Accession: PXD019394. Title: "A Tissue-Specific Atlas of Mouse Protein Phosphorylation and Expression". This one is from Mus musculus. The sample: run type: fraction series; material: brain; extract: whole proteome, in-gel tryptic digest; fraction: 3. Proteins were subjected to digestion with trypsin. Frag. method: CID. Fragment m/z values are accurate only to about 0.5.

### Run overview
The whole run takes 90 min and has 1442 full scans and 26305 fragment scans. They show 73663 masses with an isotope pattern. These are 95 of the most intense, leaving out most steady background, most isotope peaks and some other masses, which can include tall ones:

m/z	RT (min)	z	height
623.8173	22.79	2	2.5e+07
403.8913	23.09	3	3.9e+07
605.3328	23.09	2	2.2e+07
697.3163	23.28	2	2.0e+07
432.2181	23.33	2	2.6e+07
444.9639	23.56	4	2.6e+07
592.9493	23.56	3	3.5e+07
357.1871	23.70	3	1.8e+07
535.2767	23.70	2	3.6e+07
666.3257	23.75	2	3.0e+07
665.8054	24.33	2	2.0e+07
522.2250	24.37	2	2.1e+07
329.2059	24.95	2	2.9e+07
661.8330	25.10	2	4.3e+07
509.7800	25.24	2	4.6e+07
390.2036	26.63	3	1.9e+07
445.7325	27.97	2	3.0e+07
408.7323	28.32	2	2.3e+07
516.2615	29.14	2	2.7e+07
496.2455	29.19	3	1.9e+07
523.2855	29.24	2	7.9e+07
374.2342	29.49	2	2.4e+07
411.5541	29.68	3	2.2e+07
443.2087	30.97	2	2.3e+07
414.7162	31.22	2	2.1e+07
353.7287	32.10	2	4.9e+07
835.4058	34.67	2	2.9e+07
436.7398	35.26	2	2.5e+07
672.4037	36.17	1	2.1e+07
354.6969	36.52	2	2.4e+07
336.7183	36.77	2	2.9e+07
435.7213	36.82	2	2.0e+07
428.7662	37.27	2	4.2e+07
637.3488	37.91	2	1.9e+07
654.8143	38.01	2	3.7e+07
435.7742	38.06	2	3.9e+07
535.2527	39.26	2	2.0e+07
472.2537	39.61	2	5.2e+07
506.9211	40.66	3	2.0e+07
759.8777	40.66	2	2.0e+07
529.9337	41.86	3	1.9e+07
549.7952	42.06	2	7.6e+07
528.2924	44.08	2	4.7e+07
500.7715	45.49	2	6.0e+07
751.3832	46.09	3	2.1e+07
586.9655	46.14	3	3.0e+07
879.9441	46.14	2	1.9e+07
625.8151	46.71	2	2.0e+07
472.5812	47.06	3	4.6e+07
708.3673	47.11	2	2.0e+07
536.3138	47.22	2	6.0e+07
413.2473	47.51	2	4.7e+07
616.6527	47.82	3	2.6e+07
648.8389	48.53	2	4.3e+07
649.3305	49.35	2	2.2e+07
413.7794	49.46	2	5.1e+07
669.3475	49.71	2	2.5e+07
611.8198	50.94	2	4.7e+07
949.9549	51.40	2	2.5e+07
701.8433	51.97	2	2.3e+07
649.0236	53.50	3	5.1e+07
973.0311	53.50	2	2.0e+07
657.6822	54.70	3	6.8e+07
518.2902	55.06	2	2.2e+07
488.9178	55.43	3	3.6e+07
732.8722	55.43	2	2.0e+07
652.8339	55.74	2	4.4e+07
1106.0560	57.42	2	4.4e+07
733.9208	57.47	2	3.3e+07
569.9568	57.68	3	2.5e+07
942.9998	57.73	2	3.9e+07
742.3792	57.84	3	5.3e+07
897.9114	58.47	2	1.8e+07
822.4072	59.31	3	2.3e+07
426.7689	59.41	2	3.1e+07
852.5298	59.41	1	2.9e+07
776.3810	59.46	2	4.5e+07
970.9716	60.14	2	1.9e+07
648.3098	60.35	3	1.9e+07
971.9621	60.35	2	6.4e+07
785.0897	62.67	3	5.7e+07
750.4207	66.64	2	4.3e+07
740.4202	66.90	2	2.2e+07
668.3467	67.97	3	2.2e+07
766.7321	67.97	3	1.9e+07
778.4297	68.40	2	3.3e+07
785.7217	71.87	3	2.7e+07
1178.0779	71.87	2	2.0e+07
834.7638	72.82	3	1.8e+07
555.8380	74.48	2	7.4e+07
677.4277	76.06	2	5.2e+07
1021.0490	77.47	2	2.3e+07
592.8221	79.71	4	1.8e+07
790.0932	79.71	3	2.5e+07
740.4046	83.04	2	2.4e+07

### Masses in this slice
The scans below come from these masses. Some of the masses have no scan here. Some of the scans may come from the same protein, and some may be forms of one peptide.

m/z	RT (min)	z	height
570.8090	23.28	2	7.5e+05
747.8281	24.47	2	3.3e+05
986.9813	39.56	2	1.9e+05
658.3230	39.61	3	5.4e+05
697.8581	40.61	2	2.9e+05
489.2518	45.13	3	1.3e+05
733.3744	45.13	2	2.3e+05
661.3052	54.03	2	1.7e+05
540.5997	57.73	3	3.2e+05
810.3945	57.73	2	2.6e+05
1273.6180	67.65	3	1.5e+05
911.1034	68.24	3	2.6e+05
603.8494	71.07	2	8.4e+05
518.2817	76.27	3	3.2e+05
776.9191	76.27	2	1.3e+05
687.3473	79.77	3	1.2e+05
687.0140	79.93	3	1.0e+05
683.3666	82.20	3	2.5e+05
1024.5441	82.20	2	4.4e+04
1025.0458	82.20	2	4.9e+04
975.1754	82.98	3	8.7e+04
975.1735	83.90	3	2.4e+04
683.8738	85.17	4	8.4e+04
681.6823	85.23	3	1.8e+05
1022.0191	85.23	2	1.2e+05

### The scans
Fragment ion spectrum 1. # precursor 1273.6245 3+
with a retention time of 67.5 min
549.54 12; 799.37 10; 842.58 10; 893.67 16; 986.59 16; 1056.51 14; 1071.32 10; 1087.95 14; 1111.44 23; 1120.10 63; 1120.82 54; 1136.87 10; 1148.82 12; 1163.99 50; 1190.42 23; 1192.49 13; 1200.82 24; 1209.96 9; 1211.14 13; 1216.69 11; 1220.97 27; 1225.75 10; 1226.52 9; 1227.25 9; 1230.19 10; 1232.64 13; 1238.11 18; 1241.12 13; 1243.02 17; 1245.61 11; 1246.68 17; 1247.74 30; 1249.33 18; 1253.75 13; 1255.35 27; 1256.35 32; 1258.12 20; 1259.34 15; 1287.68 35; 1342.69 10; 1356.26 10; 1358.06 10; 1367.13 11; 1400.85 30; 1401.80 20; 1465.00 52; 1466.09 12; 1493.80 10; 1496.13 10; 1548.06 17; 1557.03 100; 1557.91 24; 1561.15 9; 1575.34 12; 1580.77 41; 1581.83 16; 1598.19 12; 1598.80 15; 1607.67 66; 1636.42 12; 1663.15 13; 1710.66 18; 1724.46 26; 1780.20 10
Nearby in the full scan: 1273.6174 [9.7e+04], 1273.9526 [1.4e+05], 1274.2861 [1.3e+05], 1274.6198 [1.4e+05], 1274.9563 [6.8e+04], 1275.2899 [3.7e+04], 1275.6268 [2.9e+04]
Best hit: GSVQSFTPSPVEYNSPGLSSNSPVLSGSYSSGISSLSR
Assignment confidence: fairly confident, 90%
Source protein: Dedicator of cytokinesis protein 4 (Dock4, P59764)
Peak labels: 549.54 = y5 | 893.67 = y9 | 1056.51 = y10 | 1200.82 = y12 | 1287.68 = y13 | 1400.85 = y14 | 842.58 = y17^2 | 986.59 = y20^2 | 1120.10 = y23^2 | 1163.99 = y24^2 | 1220.97 = y25^2 | 1367.13 = y27^2 | 1465.00 = y29^2 | 1557.03 = y31^2 | 1607.67 = y32^2 | 1724.46 = y34^2 | 1216.69 = b12 | 1493.80 = b14 | 1580.77 = b15 | 1401.80 = y14 isotope | 1581.83 = b15 isotope

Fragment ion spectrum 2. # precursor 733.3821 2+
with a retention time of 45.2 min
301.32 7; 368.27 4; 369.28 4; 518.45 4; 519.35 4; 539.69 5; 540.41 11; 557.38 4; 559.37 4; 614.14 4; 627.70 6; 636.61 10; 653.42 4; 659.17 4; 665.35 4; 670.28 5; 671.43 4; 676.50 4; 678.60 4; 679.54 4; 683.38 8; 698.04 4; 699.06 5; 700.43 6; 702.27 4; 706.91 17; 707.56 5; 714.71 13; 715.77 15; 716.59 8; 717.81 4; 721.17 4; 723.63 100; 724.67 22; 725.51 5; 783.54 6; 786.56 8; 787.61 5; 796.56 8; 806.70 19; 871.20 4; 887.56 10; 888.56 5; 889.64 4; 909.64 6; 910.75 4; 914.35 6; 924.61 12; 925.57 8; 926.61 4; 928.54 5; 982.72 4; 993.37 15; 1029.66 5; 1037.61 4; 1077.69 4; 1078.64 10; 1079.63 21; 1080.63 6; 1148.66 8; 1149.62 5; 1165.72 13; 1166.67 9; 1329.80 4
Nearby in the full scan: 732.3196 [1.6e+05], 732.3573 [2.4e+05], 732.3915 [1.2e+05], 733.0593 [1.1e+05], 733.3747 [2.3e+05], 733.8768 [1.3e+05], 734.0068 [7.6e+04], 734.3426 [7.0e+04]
Best hit: HYQQLLNSFSTK
Assignment confidence: fairly confident, 90%
Source protein: Dedicator of cytokinesis protein 4 (Dock4, P59764)
Peak labels: 683.38 = y6 | 796.56 = y7 | 909.64 = y8 | 1037.61 = y9 | 1165.72 = y10 | 301.32 = b2 | 557.38 = b4 | 783.54 = b6 | 1148.66 = y10-NH3 | 540.41 = b4-NH3 | 653.42 = b5-NH3 | 910.75 = y8 isotope | 1149.62 = y10-NH3 isotope | 1166.67 = y10 isotope

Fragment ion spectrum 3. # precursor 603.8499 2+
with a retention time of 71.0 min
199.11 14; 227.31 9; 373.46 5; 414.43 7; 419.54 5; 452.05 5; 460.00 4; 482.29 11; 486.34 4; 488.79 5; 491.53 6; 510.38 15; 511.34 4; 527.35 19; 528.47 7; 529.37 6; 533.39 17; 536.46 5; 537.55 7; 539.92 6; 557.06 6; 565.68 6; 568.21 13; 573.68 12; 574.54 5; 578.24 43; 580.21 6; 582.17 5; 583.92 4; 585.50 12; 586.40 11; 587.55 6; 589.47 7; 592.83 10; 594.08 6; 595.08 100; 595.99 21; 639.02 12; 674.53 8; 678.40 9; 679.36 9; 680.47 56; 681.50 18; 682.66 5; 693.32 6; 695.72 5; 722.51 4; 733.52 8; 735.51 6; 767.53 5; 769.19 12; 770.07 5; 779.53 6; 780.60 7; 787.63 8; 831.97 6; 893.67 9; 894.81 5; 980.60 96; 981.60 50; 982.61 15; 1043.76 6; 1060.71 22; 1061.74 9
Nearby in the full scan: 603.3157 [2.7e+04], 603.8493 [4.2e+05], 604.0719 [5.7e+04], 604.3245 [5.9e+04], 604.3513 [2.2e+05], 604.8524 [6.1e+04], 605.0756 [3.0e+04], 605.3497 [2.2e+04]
Best hit: ILSNVFC[+57.0215]LIK
Assignment confidence: confident, 99%
Source protein: Dedicator of cytokinesis protein 4 (Dock4, P59764)
Peak labels: 373.46 = y3 | 533.39 = y4 | 680.47 = y5 | 779.53 = y6 | 893.67 = y7 | 980.60 = y8 | 227.31 = b2 | 527.35 = b5 | 674.53 = b6 | 1060.71 = b9 | 510.38 = b5-NH3 | 199.11 = a2 | 595.08 = precursor-H2O^2 | 511.34 = b5-NH3 isotope | 528.47 = b5 isotope | 681.50 = y5 isotope | 894.81 = y7 isotope | 981.60 = y8 isotope | 1061.74 = b9 isotope

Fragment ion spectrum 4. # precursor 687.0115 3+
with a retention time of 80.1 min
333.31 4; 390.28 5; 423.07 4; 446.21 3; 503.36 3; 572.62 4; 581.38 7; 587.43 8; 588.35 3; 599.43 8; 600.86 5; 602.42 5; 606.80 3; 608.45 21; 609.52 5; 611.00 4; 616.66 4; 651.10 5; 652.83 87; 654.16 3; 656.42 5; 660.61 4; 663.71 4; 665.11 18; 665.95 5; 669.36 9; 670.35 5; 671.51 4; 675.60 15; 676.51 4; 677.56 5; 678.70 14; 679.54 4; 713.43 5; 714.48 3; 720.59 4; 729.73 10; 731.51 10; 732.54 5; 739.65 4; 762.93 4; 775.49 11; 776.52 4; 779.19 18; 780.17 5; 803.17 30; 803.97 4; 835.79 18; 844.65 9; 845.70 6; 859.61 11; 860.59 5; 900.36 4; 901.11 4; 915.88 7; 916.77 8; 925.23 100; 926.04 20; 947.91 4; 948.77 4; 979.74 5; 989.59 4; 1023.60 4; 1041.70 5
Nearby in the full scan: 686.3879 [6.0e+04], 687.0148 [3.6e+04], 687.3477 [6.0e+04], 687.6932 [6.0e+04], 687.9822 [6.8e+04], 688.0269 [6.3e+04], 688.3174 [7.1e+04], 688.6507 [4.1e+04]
Best hit: EVVEM[+15.9949]SPLENAIEVLENK
Assignment confidence: fairly confident, 90%
Source protein: Dedicator of cytokinesis protein 4 (Dock4, P59764)
Peak labels: 390.28 = y3 | 503.36 = y4 | 602.42 = y5 | 731.51 = y6 | 844.65 = y7 | 608.45 = b11^2 | 665.11 = b12^2 | 729.73 = b13^2 | 779.19 = b14^2 | 835.79 = b15^2 | 599.43 = b11-H2O^2 | 732.54 = y6 isotope | 845.70 = y7 isotope

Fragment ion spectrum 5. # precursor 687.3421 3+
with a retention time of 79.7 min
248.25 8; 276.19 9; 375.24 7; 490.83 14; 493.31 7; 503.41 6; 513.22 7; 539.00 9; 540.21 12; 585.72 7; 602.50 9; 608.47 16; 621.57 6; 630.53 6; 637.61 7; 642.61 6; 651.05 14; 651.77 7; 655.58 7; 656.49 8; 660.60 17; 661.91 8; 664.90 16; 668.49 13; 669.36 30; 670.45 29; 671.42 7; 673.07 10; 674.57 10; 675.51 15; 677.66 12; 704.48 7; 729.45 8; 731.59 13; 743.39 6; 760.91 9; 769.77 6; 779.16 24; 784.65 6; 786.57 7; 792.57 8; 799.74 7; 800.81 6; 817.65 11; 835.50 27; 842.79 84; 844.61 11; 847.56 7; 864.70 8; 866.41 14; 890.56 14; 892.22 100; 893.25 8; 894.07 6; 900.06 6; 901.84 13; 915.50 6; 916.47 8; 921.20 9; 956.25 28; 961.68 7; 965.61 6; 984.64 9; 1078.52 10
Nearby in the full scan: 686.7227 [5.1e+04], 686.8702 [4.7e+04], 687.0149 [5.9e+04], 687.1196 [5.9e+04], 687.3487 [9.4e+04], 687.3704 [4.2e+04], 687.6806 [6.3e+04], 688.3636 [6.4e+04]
Best hit: EVVEM[+15.9949]SPLENAIEVLENK with an M+1 precursor
Assignment confidence: fairly confident, 85%
Could also be: EVVEM[+15.9949]SPLEN[+0.9840]AIEVLENK [doubtful, 5%]
A deamidated peptide is hard to tell from a heavier isotope of the unmodified one.
Source protein: Dedicator of cytokinesis protein 4 (Dock4, P59764)
Peak labels, assuming the first: 503.41 = y4 | 602.50 = y5 | 731.59 = y6 | 844.61 = y7 | 866.41 = y15^2 | 965.61 = y17^2 | 608.47 = b11^2 | 664.90 = b12^2 | 729.45 = b13^2 | 779.16 = b14^2 | 835.50 = b15^2 | 900.06 = b16^2

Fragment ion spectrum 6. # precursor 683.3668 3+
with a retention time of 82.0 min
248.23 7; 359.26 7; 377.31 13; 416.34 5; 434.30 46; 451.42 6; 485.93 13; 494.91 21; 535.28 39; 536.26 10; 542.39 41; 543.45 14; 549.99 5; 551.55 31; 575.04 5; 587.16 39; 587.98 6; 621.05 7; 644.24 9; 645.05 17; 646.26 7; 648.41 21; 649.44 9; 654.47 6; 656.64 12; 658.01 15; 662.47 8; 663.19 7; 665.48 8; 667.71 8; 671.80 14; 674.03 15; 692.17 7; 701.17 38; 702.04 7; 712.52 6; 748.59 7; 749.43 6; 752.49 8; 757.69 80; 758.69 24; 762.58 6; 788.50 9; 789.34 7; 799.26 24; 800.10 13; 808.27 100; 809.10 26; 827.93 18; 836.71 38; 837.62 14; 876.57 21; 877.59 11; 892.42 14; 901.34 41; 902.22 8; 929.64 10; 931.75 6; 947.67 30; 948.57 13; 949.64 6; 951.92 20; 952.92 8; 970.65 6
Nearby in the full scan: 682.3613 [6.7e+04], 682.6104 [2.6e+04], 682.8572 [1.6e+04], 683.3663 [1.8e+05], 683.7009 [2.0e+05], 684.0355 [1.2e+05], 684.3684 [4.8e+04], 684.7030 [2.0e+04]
Best hit: RPFGC[+57.0215]AVLSIADLLTGETK
Assignment confidence: confident, 99%
Source protein: Dedicator of cytokinesis protein 4 (Dock4, P59764)
Peak labels: 248.23 = y2 | 377.31 = y3 | 434.30 = y4 | 535.28 = y5 | 648.41 = y6 | 876.57 = y8 | 947.67 = y9 | 788.50 = b7 | 451.42 = b8^2 | 494.91 = b9^2 | 551.55 = b10^2 | 587.16 = b11^2 | 644.24 = b12^2 | 701.17 = b13^2 | 757.69 = b14^2 | 808.27 = b15^2 | 836.71 = b16^2 | 901.34 = b17^2 | 951.92 = b18^2 | 359.26 = y3-H2O | 416.34 = y4-H2O | 485.93 = b9-H2O^2 | 542.39 = b10-H2O^2 | 748.59 = b14-H2O^2 | 536.26 = y5 isotope | 649.44 = y6 isotope | 877.59 = y8 isotope | 948.57 = y9 isotope

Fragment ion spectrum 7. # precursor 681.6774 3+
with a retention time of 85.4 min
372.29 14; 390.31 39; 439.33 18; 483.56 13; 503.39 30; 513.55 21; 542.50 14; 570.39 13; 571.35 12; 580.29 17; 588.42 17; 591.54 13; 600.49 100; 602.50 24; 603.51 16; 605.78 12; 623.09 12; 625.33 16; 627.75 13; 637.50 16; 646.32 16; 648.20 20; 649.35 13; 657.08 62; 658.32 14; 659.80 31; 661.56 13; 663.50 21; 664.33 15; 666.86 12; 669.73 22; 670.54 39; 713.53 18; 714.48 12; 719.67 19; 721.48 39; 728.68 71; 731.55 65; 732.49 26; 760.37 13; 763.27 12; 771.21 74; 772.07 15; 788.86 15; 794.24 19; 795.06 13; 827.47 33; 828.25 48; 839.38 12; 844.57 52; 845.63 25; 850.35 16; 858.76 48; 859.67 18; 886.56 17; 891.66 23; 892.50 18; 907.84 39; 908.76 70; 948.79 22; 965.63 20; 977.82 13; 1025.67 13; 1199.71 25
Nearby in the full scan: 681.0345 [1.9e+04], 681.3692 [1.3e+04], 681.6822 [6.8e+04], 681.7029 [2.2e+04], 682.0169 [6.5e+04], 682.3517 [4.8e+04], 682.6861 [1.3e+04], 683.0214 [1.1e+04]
Relative to scan 4, this peptide measures about 16.00 Da lighter. The peaks in common include that scan's y3, y4, y5, y6 and y7. Moved by the same mass, divided by the ion's charge: that scan's b11^2 to 600.49, b12^2 to 657.08, b13^2 to 721.48, b14^2 to 771.21, b15^2 to 827.47.
Best hit: EVVEMSPLENAIEVLENK
Assignment confidence: fairly confident, 90%
Source protein: Dedicator of cytokinesis protein 4 (Dock4, P59764)
Peak labels: 390.31 = y3 | 503.39 = y4 | 602.50 = y5 | 731.55 = y6 | 844.57 = y7 | 728.68 = y13^2 | 794.24 = y14^2 | 858.76 = y15^2 | 907.84 = y16^2 | 588.42 = b5 | 1199.71 = b11 | 600.49 = b11^2 | 657.08 = b12^2 | 721.48 = b13^2 | 771.21 = b14^2 | 827.47 = b15^2 | 372.29 = y3-H2O | 713.53 = y6-H2O | 439.33 = b4-H2O | 570.39 = b5-H2O | 591.54 = b11-H2O^2 | 732.49 = y6 isotope | 845.63 = y7 isotope

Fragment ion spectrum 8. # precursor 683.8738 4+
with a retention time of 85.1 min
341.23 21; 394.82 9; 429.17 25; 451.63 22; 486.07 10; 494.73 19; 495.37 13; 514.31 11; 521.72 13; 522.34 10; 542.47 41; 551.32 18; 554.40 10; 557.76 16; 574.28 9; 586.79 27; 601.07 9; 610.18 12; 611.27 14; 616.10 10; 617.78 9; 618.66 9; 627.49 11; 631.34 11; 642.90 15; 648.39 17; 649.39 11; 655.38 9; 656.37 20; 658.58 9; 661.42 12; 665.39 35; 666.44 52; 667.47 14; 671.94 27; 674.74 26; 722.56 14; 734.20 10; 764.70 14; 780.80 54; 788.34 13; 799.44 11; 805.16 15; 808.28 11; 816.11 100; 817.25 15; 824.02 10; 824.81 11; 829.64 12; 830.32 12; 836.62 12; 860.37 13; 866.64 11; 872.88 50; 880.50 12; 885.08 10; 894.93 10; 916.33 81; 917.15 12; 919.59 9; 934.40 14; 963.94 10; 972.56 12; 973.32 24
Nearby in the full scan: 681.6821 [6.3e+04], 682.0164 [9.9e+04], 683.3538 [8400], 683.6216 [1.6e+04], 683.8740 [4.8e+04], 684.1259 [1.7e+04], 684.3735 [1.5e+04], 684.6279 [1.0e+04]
Best hit: RPFGC[+57.0215]AVLSIADLLTGETKDDLVLK with an M+1 precursor
Assignment confidence: confident, 99%
Source protein: Dedicator of cytokinesis protein 4 (Dock4, P59764)
Peak labels: 830.32 = y7 | 666.44 = y12^2 | 780.80 = y14^2 | 816.11 = y15^2 | 872.88 = y16^2 | 916.33 = y17^2 | 972.56 = y18^2 | 788.34 = b7 | 394.82 = b7^2 | 808.28 = b15^2 | 836.62 = b16^2

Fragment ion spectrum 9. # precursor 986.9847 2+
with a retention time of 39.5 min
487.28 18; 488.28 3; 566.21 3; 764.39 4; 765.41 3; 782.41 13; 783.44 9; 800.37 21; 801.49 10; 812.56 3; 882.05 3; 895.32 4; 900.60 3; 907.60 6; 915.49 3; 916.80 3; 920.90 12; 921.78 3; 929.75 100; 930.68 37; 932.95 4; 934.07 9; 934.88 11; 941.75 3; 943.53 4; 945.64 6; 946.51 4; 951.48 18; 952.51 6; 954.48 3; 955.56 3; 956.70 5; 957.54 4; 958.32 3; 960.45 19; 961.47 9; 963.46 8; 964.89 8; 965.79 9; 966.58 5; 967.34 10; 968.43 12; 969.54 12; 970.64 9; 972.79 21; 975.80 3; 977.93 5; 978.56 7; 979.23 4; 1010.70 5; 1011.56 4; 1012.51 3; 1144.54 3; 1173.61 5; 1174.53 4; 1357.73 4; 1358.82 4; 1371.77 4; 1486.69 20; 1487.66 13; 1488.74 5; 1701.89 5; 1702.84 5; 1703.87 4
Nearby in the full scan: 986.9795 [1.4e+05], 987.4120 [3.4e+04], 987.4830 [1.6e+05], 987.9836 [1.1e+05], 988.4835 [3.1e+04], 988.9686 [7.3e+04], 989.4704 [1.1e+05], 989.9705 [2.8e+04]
Best hit: DRPC[+57.0215]SAIYPTPVEPSQR
Assignment confidence: fairly confident, 90%
Source protein: Dedicator of cytokinesis protein 4 (Dock4, P59764)
Peak labels: 487.28 = y4 | 812.56 = y7 | 1010.70 = y9 | 1173.61 = y10 | 1701.89 = y15 | 929.75 = y16^2 | 800.37 = b7 | 963.46 = b8 | 1486.69 = b13 | 895.32 = y8-H2O | 782.41 = b7-H2O | 1144.54 = b10-NH3 | 488.28 = y4 isotope | 801.49 = b7 isotope | 1011.56 = y9 isotope | 1174.53 = y10 isotope | 1487.66 = b13 isotope | 1702.84 = y15 isotope

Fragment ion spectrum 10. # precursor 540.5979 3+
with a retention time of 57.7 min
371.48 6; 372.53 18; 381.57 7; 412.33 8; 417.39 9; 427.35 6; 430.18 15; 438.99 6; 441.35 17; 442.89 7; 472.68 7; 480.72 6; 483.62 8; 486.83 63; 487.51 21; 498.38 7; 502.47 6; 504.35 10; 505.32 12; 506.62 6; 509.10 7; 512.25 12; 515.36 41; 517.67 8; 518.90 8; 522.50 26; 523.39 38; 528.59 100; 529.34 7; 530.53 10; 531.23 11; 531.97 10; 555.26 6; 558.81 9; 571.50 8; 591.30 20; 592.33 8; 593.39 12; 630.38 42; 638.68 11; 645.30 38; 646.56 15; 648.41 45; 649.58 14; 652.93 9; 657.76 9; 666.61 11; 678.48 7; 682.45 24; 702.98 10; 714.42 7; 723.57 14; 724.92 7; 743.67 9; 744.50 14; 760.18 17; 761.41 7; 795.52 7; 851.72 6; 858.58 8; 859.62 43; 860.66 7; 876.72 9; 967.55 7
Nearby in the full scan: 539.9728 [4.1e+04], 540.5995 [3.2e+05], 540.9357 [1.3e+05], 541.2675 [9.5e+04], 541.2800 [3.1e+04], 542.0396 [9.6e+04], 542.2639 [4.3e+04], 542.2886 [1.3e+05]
Best hit: HC[+57.0215]SLFVDLGSSELR
Assignment confidence: confident, 99%
Source protein: Dedicator of cytokinesis protein 4 (Dock4, P59764)
Peak labels: 417.39 = y3 | 504.35 = y4 | 591.30 = y5 | 648.41 = y6 | 381.57 = y7^2 | 438.99 = y8^2 | 498.38 = b4 | 645.30 = b5 | 744.50 = b6 | 859.62 = b7 | 486.83 = b8^2 | 515.36 = b9^2 | 558.81 = b10^2 | 723.57 = b13^2 | 593.39 = b11-H2O^2 | 592.33 = y5 isotope | 649.58 = y6 isotope | 860.66 = b7 isotope

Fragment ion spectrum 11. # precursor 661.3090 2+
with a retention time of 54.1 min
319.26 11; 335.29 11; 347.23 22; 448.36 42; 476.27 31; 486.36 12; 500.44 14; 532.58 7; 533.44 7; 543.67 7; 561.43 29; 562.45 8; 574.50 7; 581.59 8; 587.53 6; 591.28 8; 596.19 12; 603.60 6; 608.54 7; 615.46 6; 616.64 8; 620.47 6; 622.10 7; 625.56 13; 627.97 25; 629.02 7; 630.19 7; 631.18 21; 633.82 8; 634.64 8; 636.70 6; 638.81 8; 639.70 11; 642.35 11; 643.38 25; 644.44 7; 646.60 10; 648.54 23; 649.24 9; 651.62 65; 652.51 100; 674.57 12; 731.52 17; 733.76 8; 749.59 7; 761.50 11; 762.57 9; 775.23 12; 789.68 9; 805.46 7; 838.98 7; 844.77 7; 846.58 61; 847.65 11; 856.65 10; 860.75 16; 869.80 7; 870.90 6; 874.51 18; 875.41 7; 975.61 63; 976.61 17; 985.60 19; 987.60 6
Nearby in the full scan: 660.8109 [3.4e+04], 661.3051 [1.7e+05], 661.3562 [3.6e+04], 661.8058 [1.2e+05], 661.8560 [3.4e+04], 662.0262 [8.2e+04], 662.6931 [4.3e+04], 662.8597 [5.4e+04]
Best hit: C[+57.0215]WEN[+0.9840]GIILC[+57.0215]R
Assignment confidence: confident, 99%
Source protein: Dedicator of cytokinesis protein 4 (Dock4, P59764)
Peak labels: 335.29 = y2 | 448.36 = y3 | 561.43 = y4 | 674.57 = y5 | 731.52 = y6 | 846.58 = y7 | 975.61 = y8 | 581.59 = y9^2 | 347.23 = b2 | 476.27 = b3 | 591.28 = b4 | 761.50 = b6 | 874.51 = b7 | 987.60 = b8 | 319.26 = a2 | 652.51 = precursor-H2O^2 | 562.45 = y4 isotope | 847.65 = y7 isotope | 875.41 = b7 isotope | 976.61 = y8 isotope

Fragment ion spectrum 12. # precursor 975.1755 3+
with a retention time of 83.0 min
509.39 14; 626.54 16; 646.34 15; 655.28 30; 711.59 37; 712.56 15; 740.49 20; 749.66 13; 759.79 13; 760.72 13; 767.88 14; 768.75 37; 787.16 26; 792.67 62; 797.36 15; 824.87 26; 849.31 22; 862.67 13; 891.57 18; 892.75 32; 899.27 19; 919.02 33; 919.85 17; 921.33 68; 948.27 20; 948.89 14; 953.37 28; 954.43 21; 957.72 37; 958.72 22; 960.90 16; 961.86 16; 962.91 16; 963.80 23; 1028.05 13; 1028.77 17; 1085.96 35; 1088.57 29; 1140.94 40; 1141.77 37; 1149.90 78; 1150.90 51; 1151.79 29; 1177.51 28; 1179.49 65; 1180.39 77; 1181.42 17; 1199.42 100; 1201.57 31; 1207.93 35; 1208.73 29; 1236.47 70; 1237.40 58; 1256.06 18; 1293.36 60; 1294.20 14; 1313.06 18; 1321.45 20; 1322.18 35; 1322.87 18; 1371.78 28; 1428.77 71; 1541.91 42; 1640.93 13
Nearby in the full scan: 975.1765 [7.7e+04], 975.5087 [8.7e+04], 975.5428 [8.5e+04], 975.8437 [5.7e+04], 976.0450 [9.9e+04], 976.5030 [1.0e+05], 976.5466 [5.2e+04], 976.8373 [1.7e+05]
Best hit: EVANLVQDTLGSLPTIM[+15.9949]HVDDSLQAIK
Assignment confidence: fairly confident, 90%
Source protein: Dedicator of cytokinesis protein 4 (Dock4, P59764)
Peak labels: 792.67 = y14^2 | 849.31 = y15^2 | 892.75 = y16^2 | 921.33 = y17^2 | 1028.05 = y19^2 | 1085.96 = y20^2 | 1149.90 = y21^2 | 1199.42 = y22^2 | 1256.06 = y23^2 | 1313.06 = y24^2 | 899.27 = y25^3 | 626.54 = b6 | 509.39 = b5-H2O | 953.37 = b9-NH3 | 954.43 = b9-NH3 isotope

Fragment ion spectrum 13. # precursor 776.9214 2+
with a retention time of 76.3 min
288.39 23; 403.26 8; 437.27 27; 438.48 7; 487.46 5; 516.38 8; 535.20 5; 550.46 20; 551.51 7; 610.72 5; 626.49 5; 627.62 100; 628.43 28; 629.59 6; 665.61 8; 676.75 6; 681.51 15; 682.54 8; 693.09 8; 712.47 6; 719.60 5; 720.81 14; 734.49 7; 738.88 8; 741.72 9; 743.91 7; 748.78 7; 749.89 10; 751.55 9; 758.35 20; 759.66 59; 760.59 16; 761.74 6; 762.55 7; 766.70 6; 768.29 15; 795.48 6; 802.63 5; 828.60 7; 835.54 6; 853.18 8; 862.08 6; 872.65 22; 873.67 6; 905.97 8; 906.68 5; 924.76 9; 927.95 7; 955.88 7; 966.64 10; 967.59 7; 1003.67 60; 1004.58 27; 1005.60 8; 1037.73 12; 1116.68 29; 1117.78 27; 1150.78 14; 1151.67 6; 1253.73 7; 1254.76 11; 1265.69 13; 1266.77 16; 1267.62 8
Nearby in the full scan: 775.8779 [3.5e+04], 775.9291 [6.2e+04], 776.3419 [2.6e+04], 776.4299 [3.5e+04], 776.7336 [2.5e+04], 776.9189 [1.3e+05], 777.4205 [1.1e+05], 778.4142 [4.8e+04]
Best hit: LWHIMNEILDLR
Assignment confidence: confident, 99%
Source protein: Dedicator of cytokinesis protein 4 (Dock4, P59764)
Peak labels: 288.39 = y2 | 403.26 = y3 | 516.38 = y4 | 758.35 = y6 | 872.65 = y7 | 1003.67 = y8 | 1116.68 = y9 | 1253.73 = y10 | 627.62 = y10^2 | 720.81 = y11^2 | 437.27 = b3 | 550.46 = b4 | 681.51 = b5 | 795.48 = b6 | 924.76 = b7 | 1037.73 = b8 | 1150.78 = b9 | 1265.69 = b10 | 906.68 = b7-H2O | 768.29 = precursor-H2O^2 | 551.51 = b4 isotope | 682.54 = b5 isotope | 873.67 = y7 isotope | 1004.58 = y8 isotope | 1151.67 = b9 isotope

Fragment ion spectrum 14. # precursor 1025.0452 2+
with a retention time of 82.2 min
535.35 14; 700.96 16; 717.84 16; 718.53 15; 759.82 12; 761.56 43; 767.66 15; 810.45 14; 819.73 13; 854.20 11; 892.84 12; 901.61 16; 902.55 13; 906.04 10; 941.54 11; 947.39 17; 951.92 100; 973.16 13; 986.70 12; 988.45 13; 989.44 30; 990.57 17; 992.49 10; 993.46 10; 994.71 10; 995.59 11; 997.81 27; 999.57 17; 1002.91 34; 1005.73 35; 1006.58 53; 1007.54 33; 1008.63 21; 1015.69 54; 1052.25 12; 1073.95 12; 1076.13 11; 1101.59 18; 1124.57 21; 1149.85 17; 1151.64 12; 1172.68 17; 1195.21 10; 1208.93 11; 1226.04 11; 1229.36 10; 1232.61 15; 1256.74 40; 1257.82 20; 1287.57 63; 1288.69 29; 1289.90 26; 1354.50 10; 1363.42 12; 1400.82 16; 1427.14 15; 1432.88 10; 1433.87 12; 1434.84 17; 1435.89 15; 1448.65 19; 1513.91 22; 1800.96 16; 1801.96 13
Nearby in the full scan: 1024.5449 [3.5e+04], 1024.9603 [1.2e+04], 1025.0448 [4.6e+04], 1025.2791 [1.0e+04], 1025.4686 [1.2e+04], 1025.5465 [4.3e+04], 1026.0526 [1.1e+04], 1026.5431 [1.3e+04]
Best hit: RPFGC[+57.0215]AVLSIADLLTGETK with an M+1 precursor
Assignment confidence: confident, 99%
Source protein: Dedicator of cytokinesis protein 4 (Dock4, P59764)
Peak labels: 535.35 = y5 | 761.56 = y7 | 947.39 = y9 | 901.61 = b8 | 988.45 = b9 | 1101.59 = b10 | 1172.68 = b11 | 1287.57 = b12 | 1400.82 = b13 | 1513.91 = b14 | 1800.96 = b17 | 951.92 = b18^2 | 1015.69 = precursor-H2O^2 | 1288.69 = b12 isotope | 1801.96 = b17 isotope

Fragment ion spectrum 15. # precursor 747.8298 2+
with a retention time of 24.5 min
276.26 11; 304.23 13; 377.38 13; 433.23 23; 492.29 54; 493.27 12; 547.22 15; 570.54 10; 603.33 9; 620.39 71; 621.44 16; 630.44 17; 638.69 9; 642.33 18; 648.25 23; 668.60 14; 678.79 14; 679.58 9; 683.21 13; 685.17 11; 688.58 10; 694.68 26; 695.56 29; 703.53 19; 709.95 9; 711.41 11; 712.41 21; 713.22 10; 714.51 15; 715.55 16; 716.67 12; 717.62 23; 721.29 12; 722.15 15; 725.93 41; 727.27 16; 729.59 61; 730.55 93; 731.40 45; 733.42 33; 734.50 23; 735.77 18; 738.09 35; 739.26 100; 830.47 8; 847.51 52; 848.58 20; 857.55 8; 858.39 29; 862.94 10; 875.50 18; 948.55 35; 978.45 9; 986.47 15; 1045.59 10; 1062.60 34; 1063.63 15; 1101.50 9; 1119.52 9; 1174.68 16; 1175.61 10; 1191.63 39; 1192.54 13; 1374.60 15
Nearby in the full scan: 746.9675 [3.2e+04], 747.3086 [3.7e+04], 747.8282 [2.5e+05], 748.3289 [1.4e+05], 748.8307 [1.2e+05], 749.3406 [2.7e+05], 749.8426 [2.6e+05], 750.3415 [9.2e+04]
Best hit: C[+71.0371]EENTNLQDTTR
Assignment confidence: leaning, 75%
Source protein: Dedicator of cytokinesis protein 4 (Dock4, P59764), if the peptide is right
Peak labels: 276.26 = y2 | 377.38 = y3 | 492.29 = y4 | 620.39 = y5 | 733.42 = y6 | 847.51 = y7 | 948.55 = y8 | 1062.60 = y9 | 1191.63 = y10 | 304.23 = b2 | 433.23 = b3 | 547.22 = b4 | 648.25 = b5 | 875.50 = b7 | 603.33 = y5-NH3 | 830.47 = y7-NH3 | 1045.59 = y9-NH3 | 858.39 = b7-NH3 | 986.47 = b8-NH3 | 1101.50 = b9-NH3 | 739.26 = precursor-H2O^2 | 493.27 = y4 isotope | 621.44 = y5 isotope | 848.58 = y7 isotope | 1063.63 = y9 isotope | 1192.54 = y10 isotope

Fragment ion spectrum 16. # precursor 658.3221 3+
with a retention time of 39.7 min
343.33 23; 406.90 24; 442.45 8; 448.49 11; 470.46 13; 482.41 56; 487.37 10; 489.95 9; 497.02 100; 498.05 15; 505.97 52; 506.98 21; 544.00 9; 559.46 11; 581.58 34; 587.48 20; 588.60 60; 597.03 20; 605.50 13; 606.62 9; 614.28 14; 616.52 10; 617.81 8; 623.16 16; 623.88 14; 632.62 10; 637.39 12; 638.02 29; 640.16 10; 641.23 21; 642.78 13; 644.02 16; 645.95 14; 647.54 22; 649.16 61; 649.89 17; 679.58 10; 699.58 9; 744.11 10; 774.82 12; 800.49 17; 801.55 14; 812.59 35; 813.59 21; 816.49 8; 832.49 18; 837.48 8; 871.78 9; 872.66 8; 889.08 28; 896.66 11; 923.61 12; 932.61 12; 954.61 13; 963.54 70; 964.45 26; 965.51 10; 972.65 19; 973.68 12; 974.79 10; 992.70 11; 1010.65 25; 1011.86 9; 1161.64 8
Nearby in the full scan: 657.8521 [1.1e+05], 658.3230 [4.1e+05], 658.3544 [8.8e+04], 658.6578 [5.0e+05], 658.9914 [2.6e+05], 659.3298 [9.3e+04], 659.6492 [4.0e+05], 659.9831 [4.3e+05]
Same neutral mass as scan 9, in a different charge state and at about the same time. The peaks in common include that scan's b7, b8, y4, y7 and y9.
Best hit: DRPC[+57.0215]SAIYPTPVEPSQR
Assignment confidence: fairly confident, 90%
Source protein: Dedicator of cytokinesis protein 4 (Dock4, P59764)
Peak labels: 487.37 = y4 | 812.59 = y7 | 406.90 = y7^2 | 1010.65 = y9 | 505.97 = y9^2 | 587.48 = y10^2 | 644.02 = y11^2 | 800.49 = b7 | 963.54 = b8 | 482.41 = b8^2 | 1161.64 = b10 | 581.58 = b10^2 | 744.11 = b13^2 | 497.02 = y9-H2O^2 | 616.52 = y5 or b5 | 679.58 = b12^2 or y12^2 | 813.59 = y7 isotope | 964.45 = b8 isotope

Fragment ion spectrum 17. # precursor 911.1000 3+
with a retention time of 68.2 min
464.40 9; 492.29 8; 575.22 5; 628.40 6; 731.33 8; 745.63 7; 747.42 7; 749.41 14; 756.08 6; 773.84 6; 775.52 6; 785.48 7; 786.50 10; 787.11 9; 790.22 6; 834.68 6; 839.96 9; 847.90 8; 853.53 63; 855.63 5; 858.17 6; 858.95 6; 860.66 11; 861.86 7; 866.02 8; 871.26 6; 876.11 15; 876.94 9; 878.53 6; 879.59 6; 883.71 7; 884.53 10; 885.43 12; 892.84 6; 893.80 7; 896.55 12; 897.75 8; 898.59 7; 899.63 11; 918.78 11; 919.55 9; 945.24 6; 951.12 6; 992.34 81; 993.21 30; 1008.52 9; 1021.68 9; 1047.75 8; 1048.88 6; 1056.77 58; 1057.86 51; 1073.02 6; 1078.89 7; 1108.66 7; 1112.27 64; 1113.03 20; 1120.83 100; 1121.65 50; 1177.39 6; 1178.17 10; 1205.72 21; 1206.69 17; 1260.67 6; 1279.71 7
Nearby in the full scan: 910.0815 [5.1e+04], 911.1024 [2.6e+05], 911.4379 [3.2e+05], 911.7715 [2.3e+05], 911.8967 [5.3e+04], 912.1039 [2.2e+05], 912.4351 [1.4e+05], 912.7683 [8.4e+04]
Best hit: SSFGIQEFPAC[+57.0215]IQASPVHFPN[+0.9840]GSPR
Assignment confidence: tentative, 40%
Source protein: Dedicator of cytokinesis protein 4 (Dock4, P59764), if the peptide is right
Peak labels: 628.40 = y6 | 775.52 = y7 | 1108.66 = y10 | 834.68 = y15^2 | 918.78 = y17^2 | 992.34 = y18^2 | 1056.77 = y19^2 | 1120.83 = y20^2 | 1205.72 = y22^2 | 853.53 = y23^3 | 492.29 = b5 | 749.41 = b7 | 896.55 = b8 | 731.33 = b7-H2O | 878.53 = b8-H2O | 1178.17 = b22-H2O^2

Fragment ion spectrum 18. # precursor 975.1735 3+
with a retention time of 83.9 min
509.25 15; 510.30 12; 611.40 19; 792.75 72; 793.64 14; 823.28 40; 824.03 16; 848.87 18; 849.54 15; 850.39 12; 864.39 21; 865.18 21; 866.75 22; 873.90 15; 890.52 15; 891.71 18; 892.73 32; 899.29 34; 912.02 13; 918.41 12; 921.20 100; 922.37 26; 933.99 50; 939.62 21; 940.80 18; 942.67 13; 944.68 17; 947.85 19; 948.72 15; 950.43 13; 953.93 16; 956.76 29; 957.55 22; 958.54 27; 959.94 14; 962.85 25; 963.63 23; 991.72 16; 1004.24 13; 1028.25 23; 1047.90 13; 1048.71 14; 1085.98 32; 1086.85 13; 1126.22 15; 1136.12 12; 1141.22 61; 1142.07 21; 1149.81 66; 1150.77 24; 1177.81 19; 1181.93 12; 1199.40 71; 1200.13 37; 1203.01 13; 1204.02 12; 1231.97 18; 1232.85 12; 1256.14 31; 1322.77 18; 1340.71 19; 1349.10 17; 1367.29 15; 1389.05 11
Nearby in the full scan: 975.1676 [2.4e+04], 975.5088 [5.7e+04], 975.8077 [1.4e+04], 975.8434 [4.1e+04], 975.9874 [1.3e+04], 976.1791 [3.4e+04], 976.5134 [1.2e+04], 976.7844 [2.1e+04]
Same precursor as scan 12. Shared peaks include that scan's y16^2, y17^2, y19^2, y20^2, y21^2, y22^2, y23^2 and y25^3.
Best hit: EVANLVQDTLGSLPTIM[+15.9949]HVDDSLQAIK
Assignment confidence: fairly confident, 90%
Source protein: Dedicator of cytokinesis protein 4 (Dock4, P59764)
Peak labels: 792.75 = y14^2 | 848.87 = y15^2 | 892.73 = y16^2 | 921.20 = y17^2 | 1028.25 = y19^2 | 1085.98 = y20^2 | 1149.81 = y21^2 | 1199.40 = y22^2 | 1256.14 = y23^2 | 899.29 = y25^3 | 1340.71 = b13 | 509.25 = b5-H2O

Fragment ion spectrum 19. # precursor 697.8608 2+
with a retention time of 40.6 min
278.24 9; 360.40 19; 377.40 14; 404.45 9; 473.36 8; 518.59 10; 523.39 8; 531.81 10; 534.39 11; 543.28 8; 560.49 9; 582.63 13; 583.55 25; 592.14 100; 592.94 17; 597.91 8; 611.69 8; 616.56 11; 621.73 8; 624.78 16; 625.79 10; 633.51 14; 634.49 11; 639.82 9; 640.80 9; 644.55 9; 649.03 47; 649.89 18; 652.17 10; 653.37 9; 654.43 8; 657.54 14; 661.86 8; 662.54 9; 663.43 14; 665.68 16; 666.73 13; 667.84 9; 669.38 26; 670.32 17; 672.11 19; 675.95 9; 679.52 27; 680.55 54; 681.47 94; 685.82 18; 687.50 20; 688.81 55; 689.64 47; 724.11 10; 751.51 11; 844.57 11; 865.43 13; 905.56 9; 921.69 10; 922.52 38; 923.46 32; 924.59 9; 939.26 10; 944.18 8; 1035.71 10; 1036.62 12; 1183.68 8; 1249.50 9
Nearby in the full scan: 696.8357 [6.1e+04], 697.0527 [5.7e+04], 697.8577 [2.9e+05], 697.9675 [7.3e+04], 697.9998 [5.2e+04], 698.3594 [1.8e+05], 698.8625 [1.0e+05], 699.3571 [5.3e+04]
Best hit: VIFLGNNNQTM[+15.9949]K
Assignment confidence: confident, 99%
Source protein: Dedicator of cytokinesis protein 4 (Dock4, P59764)
Peak labels: 523.39 = y4 | 751.51 = y6 | 865.43 = y7 | 922.52 = y8 | 592.14 = y10^2 | 360.40 = b3 | 473.36 = b4 | 644.55 = b6 | 688.81 = precursor-H2O^2

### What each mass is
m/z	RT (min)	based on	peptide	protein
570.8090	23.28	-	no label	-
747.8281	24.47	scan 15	C[+71.0371]EENTNLQDTTR (uncertain)	Dock4, if the peptide is right
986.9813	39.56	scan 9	DRPC[+57.0215]SAIYPTPVEPSQR	Dock4
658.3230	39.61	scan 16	DRPC[+57.0215]SAIYPTPVEPSQR	Dock4
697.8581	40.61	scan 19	VIFLGNNNQTM[+15.9949]K	Dock4
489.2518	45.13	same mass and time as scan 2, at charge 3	HYQQLLNSFSTK	Dock4
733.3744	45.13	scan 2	HYQQLLNSFSTK	Dock4
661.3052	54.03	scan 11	C[+57.0215]WEN[+0.9840]GIILC[+57.0215]R	Dock4
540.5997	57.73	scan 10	HC[+57.0215]SLFVDLGSSELR	Dock4
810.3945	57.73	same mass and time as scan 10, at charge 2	HC[+57.0215]SLFVDLGSSELR	Dock4
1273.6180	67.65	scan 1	GSVQSFTPSPVEYNSPGLSSNSPVLSGSYSSGISSLSR	Dock4
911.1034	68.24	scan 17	SSFGIQEFPAC[+57.0215]IQASPVHFPN[+0.9840]GSPR (only a guess)	Dock4, if the peptide is right
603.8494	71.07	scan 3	ILSNVFC[+57.0215]LIK	Dock4
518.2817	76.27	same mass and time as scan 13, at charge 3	LWHIMNEILDLR	Dock4
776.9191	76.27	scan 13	LWHIMNEILDLR	Dock4
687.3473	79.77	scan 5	EVVEM[+15.9949]SPLENAIEVLENK with an M+1 precursor	Dock4
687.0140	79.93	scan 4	EVVEM[+15.9949]SPLENAIEVLENK	Dock4
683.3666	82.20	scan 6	RPFGC[+57.0215]AVLSIADLLTGETK	Dock4
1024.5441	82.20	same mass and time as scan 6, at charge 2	RPFGC[+57.0215]AVLSIADLLTGETK	Dock4
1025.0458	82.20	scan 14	RPFGC[+57.0215]AVLSIADLLTGETK with an M+1 precursor	Dock4
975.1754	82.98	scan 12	EVANLVQDTLGSLPTIM[+15.9949]HVDDSLQAIK	Dock4
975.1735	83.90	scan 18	EVANLVQDTLGSLPTIM[+15.9949]HVDDSLQAIK	Dock4
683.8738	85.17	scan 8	RPFGC[+57.0215]AVLSIADLLTGETKDDLVLK with an M+1 precursor	Dock4
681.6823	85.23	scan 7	EVVEMSPLENAIEVLENK	Dock4
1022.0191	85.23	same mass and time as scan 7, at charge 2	EVVEMSPLENAIEVLENK	Dock4

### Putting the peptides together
- Scans 1, 2, 3, 4, 5, 6, 7, 8, 9, 10, 11, 12, 13, 14, 16, 18 and 19: 12 peptides of Dedicator of cytokinesis protein 4 (Dock4, P59764). These scans cover residues 115-126, 256-269, 299-323, 550-561, 782-808, 854-863, 930-941, 1277-1286, 1471-1488, 1729-1745 and 1828-1865 of its 1978 residues. Scans 15 and 17 may belong here too.